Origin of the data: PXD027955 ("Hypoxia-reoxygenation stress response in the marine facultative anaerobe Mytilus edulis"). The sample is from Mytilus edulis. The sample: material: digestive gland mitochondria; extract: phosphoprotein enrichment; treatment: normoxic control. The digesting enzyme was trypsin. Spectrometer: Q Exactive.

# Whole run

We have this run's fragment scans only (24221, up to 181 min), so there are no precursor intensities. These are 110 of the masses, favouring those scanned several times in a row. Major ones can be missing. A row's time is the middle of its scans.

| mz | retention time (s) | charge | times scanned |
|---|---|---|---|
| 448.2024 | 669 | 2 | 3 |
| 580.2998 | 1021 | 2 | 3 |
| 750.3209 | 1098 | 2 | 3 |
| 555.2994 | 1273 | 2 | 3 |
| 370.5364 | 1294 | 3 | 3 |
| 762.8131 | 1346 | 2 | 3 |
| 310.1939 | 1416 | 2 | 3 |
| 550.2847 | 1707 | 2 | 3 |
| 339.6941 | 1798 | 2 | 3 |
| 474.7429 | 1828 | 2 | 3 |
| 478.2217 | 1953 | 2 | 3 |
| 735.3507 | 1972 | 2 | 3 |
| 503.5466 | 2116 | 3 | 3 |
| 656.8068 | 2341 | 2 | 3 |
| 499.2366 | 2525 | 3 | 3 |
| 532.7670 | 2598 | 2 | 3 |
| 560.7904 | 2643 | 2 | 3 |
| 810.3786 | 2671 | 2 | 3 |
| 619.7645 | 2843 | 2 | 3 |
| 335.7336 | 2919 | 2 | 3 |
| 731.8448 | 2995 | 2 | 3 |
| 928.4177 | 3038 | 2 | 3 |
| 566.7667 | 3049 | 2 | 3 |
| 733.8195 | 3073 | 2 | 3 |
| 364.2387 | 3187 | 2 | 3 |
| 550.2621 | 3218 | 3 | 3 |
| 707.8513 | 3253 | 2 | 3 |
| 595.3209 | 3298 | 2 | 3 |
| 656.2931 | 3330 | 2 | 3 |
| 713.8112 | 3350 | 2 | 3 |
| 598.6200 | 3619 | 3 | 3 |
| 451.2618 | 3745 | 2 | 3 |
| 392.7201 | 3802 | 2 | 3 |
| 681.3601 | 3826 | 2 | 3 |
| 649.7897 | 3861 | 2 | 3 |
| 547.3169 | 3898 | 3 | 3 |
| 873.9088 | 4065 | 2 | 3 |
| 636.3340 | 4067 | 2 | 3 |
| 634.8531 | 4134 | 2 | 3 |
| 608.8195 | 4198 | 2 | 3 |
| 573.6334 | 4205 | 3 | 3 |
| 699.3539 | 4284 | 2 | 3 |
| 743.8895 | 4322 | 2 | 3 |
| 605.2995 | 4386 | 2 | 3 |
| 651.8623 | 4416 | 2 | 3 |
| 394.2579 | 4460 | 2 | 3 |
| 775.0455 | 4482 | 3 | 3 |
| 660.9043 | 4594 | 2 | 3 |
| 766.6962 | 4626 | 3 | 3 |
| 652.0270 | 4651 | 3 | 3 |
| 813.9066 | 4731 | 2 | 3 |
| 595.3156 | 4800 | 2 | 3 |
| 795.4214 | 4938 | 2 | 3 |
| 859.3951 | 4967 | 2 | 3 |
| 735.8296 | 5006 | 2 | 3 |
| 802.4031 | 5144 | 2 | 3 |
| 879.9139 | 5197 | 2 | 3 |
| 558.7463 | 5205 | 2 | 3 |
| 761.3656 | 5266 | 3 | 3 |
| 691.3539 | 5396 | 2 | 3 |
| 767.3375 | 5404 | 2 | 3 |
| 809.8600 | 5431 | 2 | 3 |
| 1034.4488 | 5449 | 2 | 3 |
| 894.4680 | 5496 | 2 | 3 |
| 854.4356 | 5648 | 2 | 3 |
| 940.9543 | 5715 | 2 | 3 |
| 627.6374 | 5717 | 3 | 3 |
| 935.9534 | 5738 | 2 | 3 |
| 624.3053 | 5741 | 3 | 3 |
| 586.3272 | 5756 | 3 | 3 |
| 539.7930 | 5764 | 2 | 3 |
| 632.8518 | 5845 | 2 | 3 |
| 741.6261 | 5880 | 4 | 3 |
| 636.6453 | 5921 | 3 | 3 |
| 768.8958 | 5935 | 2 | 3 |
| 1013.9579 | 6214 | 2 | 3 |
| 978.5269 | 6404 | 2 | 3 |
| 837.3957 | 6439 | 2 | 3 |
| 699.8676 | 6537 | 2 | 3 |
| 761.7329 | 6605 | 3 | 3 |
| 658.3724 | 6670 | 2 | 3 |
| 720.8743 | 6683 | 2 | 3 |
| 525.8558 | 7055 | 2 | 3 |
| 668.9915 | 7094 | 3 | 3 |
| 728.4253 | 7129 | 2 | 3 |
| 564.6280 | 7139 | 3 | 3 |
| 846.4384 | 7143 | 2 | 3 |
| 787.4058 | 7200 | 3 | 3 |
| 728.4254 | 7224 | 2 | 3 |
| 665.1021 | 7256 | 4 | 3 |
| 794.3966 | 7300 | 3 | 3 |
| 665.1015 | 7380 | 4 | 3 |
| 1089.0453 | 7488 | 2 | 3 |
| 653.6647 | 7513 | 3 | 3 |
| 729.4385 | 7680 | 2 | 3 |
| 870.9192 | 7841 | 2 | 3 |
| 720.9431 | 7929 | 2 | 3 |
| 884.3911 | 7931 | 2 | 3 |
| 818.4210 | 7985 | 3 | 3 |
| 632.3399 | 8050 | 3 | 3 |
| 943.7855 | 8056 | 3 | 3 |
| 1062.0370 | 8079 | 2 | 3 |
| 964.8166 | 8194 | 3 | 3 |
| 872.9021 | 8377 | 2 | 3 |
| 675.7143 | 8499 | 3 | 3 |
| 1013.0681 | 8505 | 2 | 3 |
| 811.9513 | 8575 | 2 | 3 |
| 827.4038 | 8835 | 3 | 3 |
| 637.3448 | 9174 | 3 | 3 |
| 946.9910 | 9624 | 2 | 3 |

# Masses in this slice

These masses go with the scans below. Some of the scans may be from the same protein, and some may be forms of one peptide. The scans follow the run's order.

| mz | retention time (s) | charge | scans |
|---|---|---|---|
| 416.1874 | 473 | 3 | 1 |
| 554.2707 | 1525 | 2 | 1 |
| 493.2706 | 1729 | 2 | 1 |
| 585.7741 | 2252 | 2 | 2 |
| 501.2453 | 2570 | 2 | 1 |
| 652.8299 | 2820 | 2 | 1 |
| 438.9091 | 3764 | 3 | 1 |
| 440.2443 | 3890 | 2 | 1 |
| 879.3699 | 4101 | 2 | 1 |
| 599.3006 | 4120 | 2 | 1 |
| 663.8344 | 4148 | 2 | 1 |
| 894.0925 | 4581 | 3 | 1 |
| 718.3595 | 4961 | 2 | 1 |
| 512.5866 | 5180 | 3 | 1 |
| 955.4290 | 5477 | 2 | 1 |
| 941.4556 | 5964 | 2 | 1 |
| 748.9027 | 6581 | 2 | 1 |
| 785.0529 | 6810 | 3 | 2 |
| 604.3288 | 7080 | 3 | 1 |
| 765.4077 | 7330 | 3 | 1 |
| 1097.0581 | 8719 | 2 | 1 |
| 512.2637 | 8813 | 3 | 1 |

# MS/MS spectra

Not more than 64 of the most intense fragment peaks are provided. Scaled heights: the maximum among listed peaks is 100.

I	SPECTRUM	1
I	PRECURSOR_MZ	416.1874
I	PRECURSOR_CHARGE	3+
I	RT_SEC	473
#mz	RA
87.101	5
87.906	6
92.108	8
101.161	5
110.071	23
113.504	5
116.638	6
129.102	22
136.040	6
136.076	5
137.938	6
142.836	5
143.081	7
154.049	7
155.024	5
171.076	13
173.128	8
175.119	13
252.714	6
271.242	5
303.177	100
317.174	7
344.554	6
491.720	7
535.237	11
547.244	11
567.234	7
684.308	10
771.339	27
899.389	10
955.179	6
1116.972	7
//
Putative peptide: ISM[Oxidation]QSHEDQR - 0.99
Assigned peaks: 175.119 y1; 303.177 y2; 547.244 y4; 684.308 y5; 771.339 y6; 899.389 y7; 567.234 y9++; 535.237 y9-CH4SO++; 173.128 a2; 110.071 immonium H

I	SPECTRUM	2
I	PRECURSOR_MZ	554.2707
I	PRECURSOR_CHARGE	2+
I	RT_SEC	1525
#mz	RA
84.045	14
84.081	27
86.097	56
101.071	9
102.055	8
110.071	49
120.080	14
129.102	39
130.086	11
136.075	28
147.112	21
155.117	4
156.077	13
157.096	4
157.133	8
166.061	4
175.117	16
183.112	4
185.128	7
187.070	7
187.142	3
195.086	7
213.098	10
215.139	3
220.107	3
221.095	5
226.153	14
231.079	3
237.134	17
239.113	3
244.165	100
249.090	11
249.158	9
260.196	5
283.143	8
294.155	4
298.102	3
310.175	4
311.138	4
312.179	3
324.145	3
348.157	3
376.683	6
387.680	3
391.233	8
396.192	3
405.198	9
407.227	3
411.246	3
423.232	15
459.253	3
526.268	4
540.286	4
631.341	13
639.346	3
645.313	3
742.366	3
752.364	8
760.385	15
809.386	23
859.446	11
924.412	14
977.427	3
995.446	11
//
Putative peptide: M[Oxidation]TVEGEGQIK - 0.99
Assigned peaks: 147.112 y1; 260.196 y2; 631.341 y6; 760.385 y7; 859.446 y8; 249.090 b2; 348.157 b3; 129.102 y1-H2O; 130.086 y1-NH3; 742.366 y7-H2O; 231.079 b2-H2O; 221.095 a2; 84.045 immonium E-H2O; 84.081 immonium K-NH3; 86.097 immonium L/I; 101.071 immonium Q; 102.055 immonium E

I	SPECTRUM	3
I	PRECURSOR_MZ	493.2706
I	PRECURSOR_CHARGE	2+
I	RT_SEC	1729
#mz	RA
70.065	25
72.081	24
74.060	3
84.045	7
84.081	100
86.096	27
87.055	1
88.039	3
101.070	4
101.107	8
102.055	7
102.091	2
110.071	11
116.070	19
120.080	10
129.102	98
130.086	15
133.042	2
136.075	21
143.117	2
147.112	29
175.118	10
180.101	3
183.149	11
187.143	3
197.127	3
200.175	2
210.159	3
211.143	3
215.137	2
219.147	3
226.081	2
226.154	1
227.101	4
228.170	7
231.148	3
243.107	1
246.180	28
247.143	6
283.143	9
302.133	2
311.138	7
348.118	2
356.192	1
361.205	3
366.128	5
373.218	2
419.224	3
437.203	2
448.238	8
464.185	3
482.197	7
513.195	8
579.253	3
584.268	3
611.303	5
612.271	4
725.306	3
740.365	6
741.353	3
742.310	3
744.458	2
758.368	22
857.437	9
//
Putative peptide: KVFYSDVK - 0.99
Assigned peaks: 147.112 y1; 246.180 y2; 361.205 y3; 448.238 y4; 611.303 y5; 758.368 y6; 857.437 y7; 228.170 b2; 740.365 b6; 129.102 y1-H2O; 130.086 y1-NH3; 210.159 b2-H2O; 211.143 b2-NH3; 101.107 a1; 200.175 a2; 302.133 int(SDV); 348.118 int(YSD-H2O); 366.128 int(YSD); 513.195 int(FYSD); 72.081 immonium V; 84.081 immonium K-NH3; 88.039 immonium D; 120.080 immonium F; 136.075 immonium Y

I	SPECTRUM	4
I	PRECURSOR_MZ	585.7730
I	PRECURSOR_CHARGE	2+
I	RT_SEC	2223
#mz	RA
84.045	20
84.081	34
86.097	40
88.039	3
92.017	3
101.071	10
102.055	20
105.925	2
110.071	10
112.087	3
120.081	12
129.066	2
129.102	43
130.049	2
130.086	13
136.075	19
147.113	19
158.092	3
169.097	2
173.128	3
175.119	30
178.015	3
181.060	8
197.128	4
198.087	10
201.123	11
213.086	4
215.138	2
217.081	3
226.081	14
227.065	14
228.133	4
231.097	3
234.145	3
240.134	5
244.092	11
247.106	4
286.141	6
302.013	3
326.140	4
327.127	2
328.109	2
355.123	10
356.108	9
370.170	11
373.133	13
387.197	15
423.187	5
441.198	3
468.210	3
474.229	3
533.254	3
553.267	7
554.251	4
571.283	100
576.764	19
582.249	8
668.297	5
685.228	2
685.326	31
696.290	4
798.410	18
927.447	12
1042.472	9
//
Putative peptide: QDELNPSPDR - 0.99
Assigned peaks: 175.119 y1; 387.197 y3; 474.229 y4; 571.283 y5; 286.141 y5++; 685.326 y6; 798.410 y7; 927.447 y8; 1042.472 y9; 244.092 b2; 373.133 b3; 158.092 y1-NH3; 370.170 y3-NH3; 553.267 y5-H2O; 554.251 y5-NH3; 668.297 y6-NH3; 226.081 b2-H2O; 227.065 b2-NH3; 355.123 b3-H2O; 356.108 b3-NH3; 468.210 b4-H2O; 582.249 b5-H2O; 101.071 a1; 576.764 precursor-H2O++; 213.086 int(PD); 228.133 int(LN); 84.045 immonium E-H2O; 86.097 immonium L/I; 88.039 immonium D; 102.055 immonium E; 112.087 immonium R-NH3

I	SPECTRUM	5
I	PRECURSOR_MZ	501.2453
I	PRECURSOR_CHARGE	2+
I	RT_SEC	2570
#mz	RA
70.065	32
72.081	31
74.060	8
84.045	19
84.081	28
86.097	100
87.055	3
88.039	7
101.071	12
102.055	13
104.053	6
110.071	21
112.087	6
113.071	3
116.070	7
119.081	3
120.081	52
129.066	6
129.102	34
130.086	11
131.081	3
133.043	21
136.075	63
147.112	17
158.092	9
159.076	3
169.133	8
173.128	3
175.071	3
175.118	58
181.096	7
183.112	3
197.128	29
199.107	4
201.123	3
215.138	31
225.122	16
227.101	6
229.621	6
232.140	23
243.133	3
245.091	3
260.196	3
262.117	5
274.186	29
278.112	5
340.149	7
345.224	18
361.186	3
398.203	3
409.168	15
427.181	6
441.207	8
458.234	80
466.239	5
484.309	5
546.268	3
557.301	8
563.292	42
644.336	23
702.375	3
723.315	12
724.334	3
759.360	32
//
Putative peptide: ELDSVPEGR - 0.90
Assigned peaks: 175.118 y1; 232.140 y2; 361.186 y3; 458.234 y4; 229.621 y4++; 557.301 y5; 644.336 y6; 759.360 y7; 243.133 b2; 158.092 y1-NH3; 441.207 y4-NH3; 225.122 b2-H2O; 340.149 b3-H2O; 427.181 b4-H2O; 102.055 a1; 215.138 a2; 169.133 int(VP-CO); 197.128 int(VP); 199.107 int(PE-CO); 227.101 int(PE); 70.065 immonium P; 72.081 immonium V; 84.045 immonium E-H2O; 86.097 immonium L/I; 88.039 immonium D; 112.087 immonium R-NH3

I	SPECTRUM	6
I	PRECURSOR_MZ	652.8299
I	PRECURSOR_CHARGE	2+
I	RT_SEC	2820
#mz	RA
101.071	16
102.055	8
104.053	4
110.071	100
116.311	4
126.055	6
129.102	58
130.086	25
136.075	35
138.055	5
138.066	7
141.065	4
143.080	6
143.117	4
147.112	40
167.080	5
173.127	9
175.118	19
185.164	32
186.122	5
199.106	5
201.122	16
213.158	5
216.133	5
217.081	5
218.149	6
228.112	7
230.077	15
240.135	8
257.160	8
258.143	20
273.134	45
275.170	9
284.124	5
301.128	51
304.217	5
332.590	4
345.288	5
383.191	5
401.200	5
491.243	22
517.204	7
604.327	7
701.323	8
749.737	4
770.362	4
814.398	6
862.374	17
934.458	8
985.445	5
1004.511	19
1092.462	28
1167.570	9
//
Putative peptide: HYTDLAISEQK - 0.99
Assigned peaks: 147.112 y1; 275.170 y2; 491.243 y4; 604.327 y5; 1004.511 y9; 1167.570 y10; 301.128 b2; 517.204 b4; 701.323 b6; 814.398 b7; 129.102 y1-H2O; 130.086 y1-NH3; 257.160 y2-H2O; 258.143 y2-NH3; 273.134 a2; 173.127 int(IS-CO); 201.122 int(IS); 217.081 int(TD); 401.200 int(TDLA); 101.071 immonium Q; 102.055 immonium E; 110.071 immonium H; 136.075 immonium Y

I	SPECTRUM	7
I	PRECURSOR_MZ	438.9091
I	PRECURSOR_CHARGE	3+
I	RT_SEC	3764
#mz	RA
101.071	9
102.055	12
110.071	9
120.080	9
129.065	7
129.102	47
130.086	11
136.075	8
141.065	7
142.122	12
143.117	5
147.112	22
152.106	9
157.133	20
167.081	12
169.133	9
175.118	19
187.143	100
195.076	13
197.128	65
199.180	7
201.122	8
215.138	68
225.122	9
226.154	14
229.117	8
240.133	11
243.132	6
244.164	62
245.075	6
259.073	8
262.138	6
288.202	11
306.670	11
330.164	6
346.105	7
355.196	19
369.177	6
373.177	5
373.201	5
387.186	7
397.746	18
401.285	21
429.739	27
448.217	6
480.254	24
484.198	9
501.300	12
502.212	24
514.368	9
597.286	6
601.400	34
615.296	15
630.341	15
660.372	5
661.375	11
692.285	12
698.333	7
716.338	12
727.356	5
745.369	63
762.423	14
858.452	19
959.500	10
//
Putative peptide: ELLTLDEKEPK - 0.99
Assigned peaks: 147.112 y1; 244.164 y2; 501.300 y4; 630.341 y5; 745.369 y6; 858.452 y7; 959.500 y8; 480.254 y8++; 243.132 b2; 129.102 y1-H2O; 130.086 y1-NH3; 226.154 y2-H2O; 355.196 y3-H2O; 306.670 y5-H2O++; 727.356 y6-H2O; 225.122 b2-H2O; 102.055 a1; 215.138 a2; 330.164 int(TLD); 369.177 int(EKE-H2O); 387.186 int(EKE); 502.212 int(DEKE)

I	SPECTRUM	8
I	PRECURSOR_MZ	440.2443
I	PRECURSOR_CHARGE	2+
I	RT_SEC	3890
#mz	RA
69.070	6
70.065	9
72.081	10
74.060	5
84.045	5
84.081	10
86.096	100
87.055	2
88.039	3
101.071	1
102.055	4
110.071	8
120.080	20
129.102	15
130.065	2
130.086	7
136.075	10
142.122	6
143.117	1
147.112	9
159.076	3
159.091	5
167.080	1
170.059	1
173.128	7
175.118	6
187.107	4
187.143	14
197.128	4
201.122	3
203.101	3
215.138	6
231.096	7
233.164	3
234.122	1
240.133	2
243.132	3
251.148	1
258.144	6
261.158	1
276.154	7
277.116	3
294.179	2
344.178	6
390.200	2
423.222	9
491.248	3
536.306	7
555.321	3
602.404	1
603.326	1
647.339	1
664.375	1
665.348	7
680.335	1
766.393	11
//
Putative peptide: ITELFEK - 0.95
Assigned peaks: 147.112 y1; 276.154 y2; 423.222 y3; 536.306 y4; 665.348 y5; 766.393 y6; 215.138 b2; 344.178 b3; 129.102 y1-H2O; 130.086 y1-NH3; 258.144 y2-H2O; 647.339 y5-H2O; 197.128 b2-H2O; 187.143 a2; 203.101 int(TE-CO); 231.096 int(TE); 233.164 int(LF-CO); 243.132 int(EL); 261.158 int(LF); 277.116 int(FE); 390.200 int(ELF); 491.248 int(TELF); 74.060 immonium T; 84.045 immonium E-H2O; 84.081 immonium K-NH3; 86.096 immonium L/I; 102.055 immonium E; 120.080 immonium F

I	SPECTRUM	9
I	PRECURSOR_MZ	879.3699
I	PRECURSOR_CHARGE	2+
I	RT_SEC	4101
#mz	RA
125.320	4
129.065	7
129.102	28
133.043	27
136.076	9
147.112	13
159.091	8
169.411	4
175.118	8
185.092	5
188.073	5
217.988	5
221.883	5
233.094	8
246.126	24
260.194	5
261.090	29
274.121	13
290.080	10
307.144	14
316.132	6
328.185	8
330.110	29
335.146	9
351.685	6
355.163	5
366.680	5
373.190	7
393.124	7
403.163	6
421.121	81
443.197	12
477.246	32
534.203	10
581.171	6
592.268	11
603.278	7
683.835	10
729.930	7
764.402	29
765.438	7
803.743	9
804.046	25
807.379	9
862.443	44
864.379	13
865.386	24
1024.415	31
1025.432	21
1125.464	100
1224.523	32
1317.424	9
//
Putative peptide: MEC[Carbamidomethyl]LVTC[Carbamidomethyl]GSQDGLC[Carbamidomethyl]K - 0.99
Assigned peaks: 147.112 y1; 307.144 y2; 477.246 y4; 592.268 y5; 807.379 y7; 864.379 y8; 1024.415 y9; 1125.464 y10; 1224.523 y11; 261.090 b2; 421.121 b3; 534.203 b4; 129.102 y1-H2O; 233.094 a2; 393.124 a3; 246.126 int(C[Carbamidomethyl]L-CO); 274.121 int(C[Carbamidomethyl]L); 290.080 int(EC[Carbamidomethyl]); 373.190 int(C[Carbamidomethyl]LV); 403.163 int(EC[Carbamidomethyl]L); 133.043 immonium C(cam)

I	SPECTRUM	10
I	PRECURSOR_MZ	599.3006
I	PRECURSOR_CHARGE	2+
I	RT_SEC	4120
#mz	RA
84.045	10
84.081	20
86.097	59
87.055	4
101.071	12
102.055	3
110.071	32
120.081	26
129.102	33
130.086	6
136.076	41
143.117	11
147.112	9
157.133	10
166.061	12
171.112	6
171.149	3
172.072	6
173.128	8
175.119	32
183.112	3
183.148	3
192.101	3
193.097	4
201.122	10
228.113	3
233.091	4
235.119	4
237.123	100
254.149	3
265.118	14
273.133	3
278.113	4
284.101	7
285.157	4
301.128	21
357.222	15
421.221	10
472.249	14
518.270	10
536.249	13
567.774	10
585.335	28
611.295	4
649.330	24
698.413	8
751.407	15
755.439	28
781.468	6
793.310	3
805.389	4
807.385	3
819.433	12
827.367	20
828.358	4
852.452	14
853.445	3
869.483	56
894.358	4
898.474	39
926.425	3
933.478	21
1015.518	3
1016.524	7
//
Putative peptide: TYNGLIDVM[Oxidation]R - 0.99
Assigned peaks: 175.119 y1; 421.221 y3; 536.249 y4; 649.330 y5; 819.433 y7; 933.478 y8; 265.118 b2; 357.222 y3-CH4SO; 472.249 y4-CH4SO; 585.335 y5-CH4SO; 698.413 y6-CH4SO; 755.439 y7-CH4SO; 869.483 y8-CH4SO; 237.123 a2; 86.097 immonium L/I; 87.055 immonium N; 136.076 immonium Y

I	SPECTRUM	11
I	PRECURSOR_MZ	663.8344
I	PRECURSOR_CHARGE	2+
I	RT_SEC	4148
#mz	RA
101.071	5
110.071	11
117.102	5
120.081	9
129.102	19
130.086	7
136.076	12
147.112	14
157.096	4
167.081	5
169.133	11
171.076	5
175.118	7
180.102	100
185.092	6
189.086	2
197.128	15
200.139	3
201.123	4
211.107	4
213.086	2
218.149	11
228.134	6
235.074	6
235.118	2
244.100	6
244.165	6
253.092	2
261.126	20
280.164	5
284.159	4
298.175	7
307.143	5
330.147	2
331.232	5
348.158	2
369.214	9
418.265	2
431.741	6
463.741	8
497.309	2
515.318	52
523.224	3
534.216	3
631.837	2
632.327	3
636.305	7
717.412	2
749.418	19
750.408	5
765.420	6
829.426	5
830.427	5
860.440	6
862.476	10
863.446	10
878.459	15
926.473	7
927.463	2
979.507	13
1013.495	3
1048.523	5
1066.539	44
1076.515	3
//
Putative peptide: LM[Oxidation]STESFPSLAK - 0.99
Assigned peaks: 147.112 y1; 218.149 y2; 331.232 y3; 418.265 y4; 515.318 y5; 749.418 y7; 878.459 y8; 979.507 y9; 1066.539 y10; 261.126 b2; 348.158 b3; 129.102 y1-H2O; 130.086 y1-NH3; 200.139 y2-H2O; 201.123 y2-NH3; 497.309 y5-H2O; 1048.523 y10-H2O; 197.128 b2-CH4SO; 284.159 b3-CH4SO; 330.147 b3-H2O; 631.837 precursor-CH4SO++; 280.164 int(PSL-H2O); 298.175 int(PSL); 369.214 int(PSLA); 120.081 immonium F

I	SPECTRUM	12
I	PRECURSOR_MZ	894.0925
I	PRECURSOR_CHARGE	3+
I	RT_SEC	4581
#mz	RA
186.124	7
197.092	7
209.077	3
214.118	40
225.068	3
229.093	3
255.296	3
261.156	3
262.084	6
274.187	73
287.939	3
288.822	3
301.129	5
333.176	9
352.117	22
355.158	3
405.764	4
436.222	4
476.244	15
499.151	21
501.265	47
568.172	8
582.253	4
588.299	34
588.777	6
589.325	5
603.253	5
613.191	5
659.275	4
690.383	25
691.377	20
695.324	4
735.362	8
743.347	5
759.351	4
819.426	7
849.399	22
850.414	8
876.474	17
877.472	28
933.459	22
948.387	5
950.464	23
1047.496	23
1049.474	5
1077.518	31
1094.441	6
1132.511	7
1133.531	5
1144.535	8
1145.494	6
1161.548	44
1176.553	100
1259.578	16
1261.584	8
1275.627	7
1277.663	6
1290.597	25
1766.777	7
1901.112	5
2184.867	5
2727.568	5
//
Putative peptide: VNVSSQYHSEQFLNNNETISDVR - 0.90
Assigned peaks: 274.187 y2; 476.244 y4; 589.325 y5; 690.383 y6; 819.426 y7; 933.459 y8; 1047.496 y9; 1161.548 y10; 214.118 b2; 1259.578 b11; 1144.535 y10-NH3; 1132.511 y19-NH3++; 197.092 b2-NH3; 186.124 a2

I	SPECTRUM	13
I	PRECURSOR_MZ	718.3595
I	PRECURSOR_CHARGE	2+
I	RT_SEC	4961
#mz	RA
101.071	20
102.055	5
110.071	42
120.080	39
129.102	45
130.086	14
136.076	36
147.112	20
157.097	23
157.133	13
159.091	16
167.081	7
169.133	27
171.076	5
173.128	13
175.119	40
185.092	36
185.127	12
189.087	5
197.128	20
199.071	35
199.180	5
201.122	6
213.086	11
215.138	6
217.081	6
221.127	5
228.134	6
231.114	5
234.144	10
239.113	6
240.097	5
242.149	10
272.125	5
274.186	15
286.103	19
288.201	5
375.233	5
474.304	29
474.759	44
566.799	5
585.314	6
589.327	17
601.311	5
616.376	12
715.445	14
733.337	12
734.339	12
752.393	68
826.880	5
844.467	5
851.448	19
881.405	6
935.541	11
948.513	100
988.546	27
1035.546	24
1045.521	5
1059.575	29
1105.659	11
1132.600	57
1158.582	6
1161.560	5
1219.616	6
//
Putative peptide: DTSPSPVYDVSIR - 0.99
Assigned peaks: 175.119 y1; 288.201 y2; 375.233 y3; 474.304 y4; 589.327 y5; 752.393 y6; 851.448 y7; 948.513 y8; 474.759 y8++; 1035.546 y9; 1132.600 y10; 566.799 y10++; 1219.616 y11; 217.081 b2; 601.311 y11-H2O++; 199.071 b2-H2O; 286.103 b3-H2O; 189.087 a2; 157.097 int(SP-CO); 167.081 int(SP-H2O); 169.133 int(PV-CO); 173.128 int(SI-CO); 185.092 int(SP); 197.128 int(PV); 201.122 int(SI); 272.125 int(SPS); 136.076 immonium Y

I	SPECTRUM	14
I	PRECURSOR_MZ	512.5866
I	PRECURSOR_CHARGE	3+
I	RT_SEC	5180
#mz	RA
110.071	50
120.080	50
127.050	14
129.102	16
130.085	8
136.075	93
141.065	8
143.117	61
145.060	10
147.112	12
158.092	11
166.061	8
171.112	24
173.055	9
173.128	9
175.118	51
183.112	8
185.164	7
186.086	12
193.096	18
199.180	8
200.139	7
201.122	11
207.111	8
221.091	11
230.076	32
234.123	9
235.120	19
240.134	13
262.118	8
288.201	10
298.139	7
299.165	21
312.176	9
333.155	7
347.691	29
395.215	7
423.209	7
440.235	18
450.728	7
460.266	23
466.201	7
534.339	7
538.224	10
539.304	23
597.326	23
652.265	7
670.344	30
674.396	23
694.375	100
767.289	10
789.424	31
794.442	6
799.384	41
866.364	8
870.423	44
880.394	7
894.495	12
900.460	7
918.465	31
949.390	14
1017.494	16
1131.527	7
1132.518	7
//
Putative peptide: LGYANFAEMVQHR - 0.99
Assigned peaks: 175.118 y1; 312.176 y2; 440.235 y3; 539.304 y4; 670.344 y5; 799.384 y6; 870.423 y7; 1017.494 y8; 1131.527 y9; 171.112 b2; 158.092 y1-NH3; 423.209 y3-NH3; 143.117 a2; 186.086 int(AN); 193.096 int(GY-CO); 221.091 int(GY); 234.123 int(NF-CO); 262.118 int(NF); 333.155 int(ANF); 110.071 immonium H; 120.080 immonium F; 136.075 immonium Y

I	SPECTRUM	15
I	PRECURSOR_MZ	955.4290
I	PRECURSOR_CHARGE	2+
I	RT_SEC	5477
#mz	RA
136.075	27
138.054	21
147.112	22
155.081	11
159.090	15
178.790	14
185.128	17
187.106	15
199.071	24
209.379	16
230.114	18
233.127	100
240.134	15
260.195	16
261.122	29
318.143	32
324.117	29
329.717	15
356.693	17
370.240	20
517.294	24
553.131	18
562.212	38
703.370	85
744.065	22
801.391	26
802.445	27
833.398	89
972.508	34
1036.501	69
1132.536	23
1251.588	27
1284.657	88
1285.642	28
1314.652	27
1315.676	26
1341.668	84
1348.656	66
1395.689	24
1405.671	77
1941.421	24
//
Putative peptide: EDPYGPSQSM[Oxidation]VWEQIK - 0.90
Assigned peaks: 147.112 y1; 260.195 y2; 517.294 y4; 703.370 y5; 802.445 y6; 1036.501 y8; 1251.588 y10; 1348.656 y11; 1405.671 y12; 833.398 y14++; 562.212 b5; 370.240 y3-H2O; 972.508 y8-CH4SO; 1284.657 y11-CH4SO; 1341.668 y12-CH4SO; 801.391 y14-CH4SO++; 324.117 b3-H2O; 155.081 int(GP); 233.127 int(PY-CO); 261.122 int(PY); 318.143 int(PYG); 136.075 immonium Y; 159.090 immonium W

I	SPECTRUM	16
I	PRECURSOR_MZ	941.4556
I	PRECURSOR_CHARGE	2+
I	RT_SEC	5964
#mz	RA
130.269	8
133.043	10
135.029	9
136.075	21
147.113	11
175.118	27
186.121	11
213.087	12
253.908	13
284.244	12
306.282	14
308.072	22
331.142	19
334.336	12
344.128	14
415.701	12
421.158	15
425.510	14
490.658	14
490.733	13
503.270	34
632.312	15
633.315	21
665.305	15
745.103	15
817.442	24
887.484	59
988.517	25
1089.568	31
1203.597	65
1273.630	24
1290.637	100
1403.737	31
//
Putative peptide: no peptide assigned

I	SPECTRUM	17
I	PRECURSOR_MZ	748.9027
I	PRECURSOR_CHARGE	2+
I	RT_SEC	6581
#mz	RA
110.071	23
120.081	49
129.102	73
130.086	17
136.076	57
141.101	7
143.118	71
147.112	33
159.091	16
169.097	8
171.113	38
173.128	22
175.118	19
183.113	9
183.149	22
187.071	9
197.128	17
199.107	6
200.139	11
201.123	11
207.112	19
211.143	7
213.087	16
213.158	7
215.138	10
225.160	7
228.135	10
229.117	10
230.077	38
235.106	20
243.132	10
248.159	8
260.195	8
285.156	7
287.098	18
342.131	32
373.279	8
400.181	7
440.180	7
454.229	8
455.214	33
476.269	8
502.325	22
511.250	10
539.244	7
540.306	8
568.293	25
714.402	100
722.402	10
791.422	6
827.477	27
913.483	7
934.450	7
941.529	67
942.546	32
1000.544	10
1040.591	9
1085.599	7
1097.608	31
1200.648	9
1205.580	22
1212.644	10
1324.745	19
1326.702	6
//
Putative peptide: GINDGVNLPDELLK - 0.99
Assigned peaks: 147.112 y1; 260.195 y2; 373.279 y3; 502.325 y4; 714.402 y6; 827.477 y7; 941.529 y8; 1040.591 y9; 1097.608 y10; 1212.644 y11; 1326.702 y12; 171.113 b2; 285.156 b3; 400.181 b4; 129.102 y1-H2O; 130.086 y1-NH3; 540.306 y10-H2O++; 440.180 b5-NH3; 539.244 b6-NH3; 143.118 a2; 287.098 int(NDG); 342.131 int(PDE); 455.214 int(LPDE); 568.293 int(PDELL)

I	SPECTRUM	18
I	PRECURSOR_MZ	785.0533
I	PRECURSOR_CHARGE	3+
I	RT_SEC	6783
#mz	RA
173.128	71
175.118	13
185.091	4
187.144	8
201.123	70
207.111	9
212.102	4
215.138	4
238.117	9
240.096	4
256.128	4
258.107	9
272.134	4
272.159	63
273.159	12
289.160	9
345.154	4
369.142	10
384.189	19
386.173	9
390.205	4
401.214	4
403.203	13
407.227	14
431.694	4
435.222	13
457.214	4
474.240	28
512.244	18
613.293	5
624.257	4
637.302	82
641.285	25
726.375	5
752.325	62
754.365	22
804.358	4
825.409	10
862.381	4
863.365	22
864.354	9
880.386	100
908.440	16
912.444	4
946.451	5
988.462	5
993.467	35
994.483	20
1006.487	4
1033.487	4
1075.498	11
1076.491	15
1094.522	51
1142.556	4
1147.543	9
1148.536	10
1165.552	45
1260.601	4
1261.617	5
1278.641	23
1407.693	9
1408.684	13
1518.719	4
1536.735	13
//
Putative peptide: TVAYPSAQQELATLQDYANNR - 0.99
Assigned peaks: 175.118 y1; 289.160 y2; 403.203 y3; 474.240 y4; 637.302 y5; 752.325 y6; 880.386 y7; 993.467 y8; 1094.522 y9; 1165.552 y10; 1278.641 y11; 1407.693 y12; 201.123 b2; 272.159 b3; 435.222 b4; 946.451 b9; 1075.498 b10; 272.134 y2-NH3; 386.173 y3-NH3; 457.214 y4-NH3; 862.381 y7-H2O; 863.365 y7-NH3; 431.694 y7-H2O++; 1147.543 y10-H2O; 1148.536 y10-NH3; 1261.617 y11-NH3; 1518.719 y13-NH3; 173.128 a2; 407.227 a4; 185.091 int(PS); 187.144 int(TL-CO); 215.138 int(TL); 238.117 int(PSA-H2O); 240.096 int(QE-H2O); 256.128 int(PSA); 258.107 int(QE); 384.189 int(PSAQ); 512.244 int(PSAQQ); 641.285 int(PSAQQE)

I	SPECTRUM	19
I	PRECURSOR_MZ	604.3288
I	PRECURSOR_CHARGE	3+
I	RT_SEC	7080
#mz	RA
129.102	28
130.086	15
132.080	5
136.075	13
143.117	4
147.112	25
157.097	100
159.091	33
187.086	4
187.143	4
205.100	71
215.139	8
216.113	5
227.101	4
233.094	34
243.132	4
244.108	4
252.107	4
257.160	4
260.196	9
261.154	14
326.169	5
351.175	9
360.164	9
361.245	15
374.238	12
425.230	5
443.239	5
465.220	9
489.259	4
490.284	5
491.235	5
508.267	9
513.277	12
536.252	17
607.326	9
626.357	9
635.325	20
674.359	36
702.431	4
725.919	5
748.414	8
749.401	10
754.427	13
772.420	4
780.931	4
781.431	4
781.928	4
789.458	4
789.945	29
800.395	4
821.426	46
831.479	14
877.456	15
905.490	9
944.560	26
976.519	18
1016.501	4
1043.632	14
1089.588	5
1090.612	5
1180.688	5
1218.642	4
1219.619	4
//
Putative peptide: TMAGGVNHVIEVLETIK - 0.99
Assigned peaks: 147.112 y1; 260.196 y2; 361.245 y3; 490.284 y4; 702.431 y6; 831.479 y7; 944.560 y8; 1043.632 y9; 1180.688 y10; 725.919 y13++; 754.427 y14++; 789.945 y15++; 233.094 b2; 129.102 y1-H2O; 130.086 y1-NH3; 780.931 y15-H2O++; 781.431 y15-NH3++; 205.100 a2; 351.175 int(VNH); 781.928 y15-NH3++ M+1

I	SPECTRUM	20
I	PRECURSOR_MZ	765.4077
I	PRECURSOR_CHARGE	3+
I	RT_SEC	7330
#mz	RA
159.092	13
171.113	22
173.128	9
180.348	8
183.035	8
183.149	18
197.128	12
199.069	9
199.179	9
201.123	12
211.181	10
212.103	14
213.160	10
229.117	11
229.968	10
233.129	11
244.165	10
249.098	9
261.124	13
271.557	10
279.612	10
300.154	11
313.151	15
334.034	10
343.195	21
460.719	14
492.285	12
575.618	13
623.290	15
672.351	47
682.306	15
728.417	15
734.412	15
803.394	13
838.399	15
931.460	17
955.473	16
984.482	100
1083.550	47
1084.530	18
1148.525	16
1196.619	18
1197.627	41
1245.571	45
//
Putative peptide: GIEYLIEHQLLPNTPEEVAK at M+1 - 0.85
Assigned peaks: 672.351 y6; 984.482 y9; 171.113 b2; 300.154 b3; 955.473 b8; 1083.550 b9; 1196.619 b10; 201.123 y2-NH3; 313.151 int(PNT); 1197.627 b10 M+1

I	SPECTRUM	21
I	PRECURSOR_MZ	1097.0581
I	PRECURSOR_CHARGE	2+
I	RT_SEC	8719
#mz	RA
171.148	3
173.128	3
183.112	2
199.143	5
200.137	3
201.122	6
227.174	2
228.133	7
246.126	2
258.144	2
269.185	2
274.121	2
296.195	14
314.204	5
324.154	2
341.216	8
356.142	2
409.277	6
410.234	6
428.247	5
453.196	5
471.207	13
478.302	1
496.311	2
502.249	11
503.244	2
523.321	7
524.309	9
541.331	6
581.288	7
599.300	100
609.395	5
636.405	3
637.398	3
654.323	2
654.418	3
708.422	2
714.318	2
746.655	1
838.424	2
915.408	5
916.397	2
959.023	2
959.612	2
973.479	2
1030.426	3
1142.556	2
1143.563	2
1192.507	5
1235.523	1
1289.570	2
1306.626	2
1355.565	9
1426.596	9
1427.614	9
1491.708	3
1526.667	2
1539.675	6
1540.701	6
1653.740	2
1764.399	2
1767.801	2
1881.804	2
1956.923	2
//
Putative peptide: ISLLNLLAYYNSNDPPEEK - 0.99
Assigned peaks: 502.249 y4; 599.300 y5; 714.318 y6; 915.408 y8; 1192.507 y10; 1355.565 y11; 1426.596 y12; 1539.675 y13; 201.122 b2; 314.204 b3; 541.331 b5; 654.418 b6; 258.144 y2-H2O; 581.288 y5-H2O; 183.112 b2-H2O; 296.195 b3-H2O; 409.277 b4-H2O; 523.321 b5-H2O; 524.309 b5-NH3; 636.405 b6-H2O; 637.398 b6-NH3; 173.128 a2; 200.137 int(LN-CO); 227.174 int(LL); 228.133 int(LN); 324.154 int(PPE); 341.216 int(LLN); 356.142 int(PEE); 428.247 int(SLLN); 453.196 int(PPEE)

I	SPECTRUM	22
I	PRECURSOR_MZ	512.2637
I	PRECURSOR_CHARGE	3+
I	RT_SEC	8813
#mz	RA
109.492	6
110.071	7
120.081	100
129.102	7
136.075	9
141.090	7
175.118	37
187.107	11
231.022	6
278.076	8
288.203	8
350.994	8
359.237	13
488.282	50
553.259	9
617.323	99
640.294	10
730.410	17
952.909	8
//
Putative peptide: QLDVDSFIEEALR - 0.99
Assigned peaks: 175.118 y1; 288.203 y2; 359.237 y3; 488.282 y4; 617.323 y5; 730.410 y6; 553.259 b5-H2O; 640.294 b6-H2O; 120.081 immonium F

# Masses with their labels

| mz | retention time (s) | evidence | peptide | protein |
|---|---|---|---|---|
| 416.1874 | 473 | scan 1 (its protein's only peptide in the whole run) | ISM[Oxidation]QSHEDQR | Uncharacterized protein (A0A8S3VLE6) (rests on one peptide) |
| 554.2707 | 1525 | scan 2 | M[Oxidation]TVEGEGQIK | Hepatocyte growth factor receptor (A0A8S3QNN8) |
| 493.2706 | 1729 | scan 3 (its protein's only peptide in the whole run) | KVFYSDVK | SRCR domain-containing protein (A0A8S3UZ69) (rests on one peptide) |
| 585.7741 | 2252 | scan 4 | QDELNPSPDR | Hepatocyte growth factor receptor (A0A8S3QNN8) |
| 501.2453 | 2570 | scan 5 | ELDSVPEGR | HIG1 domain-containing protein (A0A8S3QF66) |
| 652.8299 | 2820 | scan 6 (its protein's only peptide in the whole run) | HYTDLAISEQK | Uncharacterized protein (A0A8S3STW2) (rests on one peptide) |
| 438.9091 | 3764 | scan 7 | ELLTLDEKEPK | Small ribosomal subunit protein uS4 (A0A8S3SK82) |
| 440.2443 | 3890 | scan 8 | ITELFEK | Hepatocyte growth factor receptor (A0A8S3QNN8) |
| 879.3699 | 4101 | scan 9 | MEC[Carbamidomethyl]LVTC[Carbamidomethyl]GSQDGLC[Carbamidomethyl]K | Kynurenine/alpha-aminoadipate aminotransferase, mitochondrial (A0A8S3RZ12) |
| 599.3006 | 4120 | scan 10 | TYNGLIDVM[Oxidation]R | Small ribosomal subunit protein mS39 (A0A8S3UPG8) |
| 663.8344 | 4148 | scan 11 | LM[Oxidation]STESFPSLAK | Small ribosomal subunit protein mS39 (A0A8S3UPG8) |
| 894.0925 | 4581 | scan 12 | VNVSSQYHSEQFLNNNETISDVR | PrlC (A0A8S3UXM1) |
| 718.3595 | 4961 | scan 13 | DTSPSPVYDVSIR | Hepatocyte growth factor receptor (A0A8S3QNN8) |
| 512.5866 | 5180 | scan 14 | LGYANFAEMVQHR | PrlC (A0A8S3UXM1) |
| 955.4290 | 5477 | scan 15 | EDPYGPSQSM[Oxidation]VWEQIK | HIG1 domain-containing protein (A0A8S3QF66) |
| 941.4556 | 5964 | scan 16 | no label | - |
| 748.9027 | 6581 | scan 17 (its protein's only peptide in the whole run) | GINDGVNLPDELLK | CYTH (A0A8S3RV55) (rests on one peptide) |
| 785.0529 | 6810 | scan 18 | TVAYPSAQQELATLQDYANNR | PrlC (A0A8S3UXM1) |
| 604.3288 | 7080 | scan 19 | TMAGGVNHVIEVLETIK | PrlC (A0A8S3UXM1) |
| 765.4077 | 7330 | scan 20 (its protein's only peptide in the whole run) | GIEYLIEHQLLPNTPEEVAK at M+1 | CYTH (A0A8S3RV55) (rests on one peptide) |
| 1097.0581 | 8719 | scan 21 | ISLLNLLAYYNSNDPPEEK | Small ribosomal subunit protein mS39 (A0A8S3UPG8) |
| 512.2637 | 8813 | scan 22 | QLDVDSFIEEALR | Hepatocyte growth factor receptor (A0A8S3QNN8) |

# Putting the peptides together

- Scans 2, 4, 8, 13 and 22: 5 peptides of Hepatocyte growth factor receptor (MEDL_10144, A0A8S3QNN8). These scans cover residues 324-333, 347-353, 645-654, 753-765 and 1153-1165 of its 1426 residues.
- Scans 5 and 15: 2 peptides of HIG1 domain-containing protein (MEDL_9820, A0A8S3QF66). These scans cover residues 31-39 and 78-93 of its 179 residues.
- Scans 10, 11 and 21: 3 peptides of Small ribosomal subunit protein mS39 (MEDL_55204, A0A8S3UPG8). These scans cover residues 148-166, 241-250 and 589-600 of its 619 residues.
- Scans 12, 14, 18 and 19: 4 peptides of PrlC (MEDL_62017, A0A8S3UXM1). These scans cover residues 155-177 and 187-237 of its 262 residues.
- Scans 17 and 20: 2 peptides of CYTH (MEDL_26570, A0A8S3RV55). These scans cover residues 97-116 and 237-250 of its 412 residues.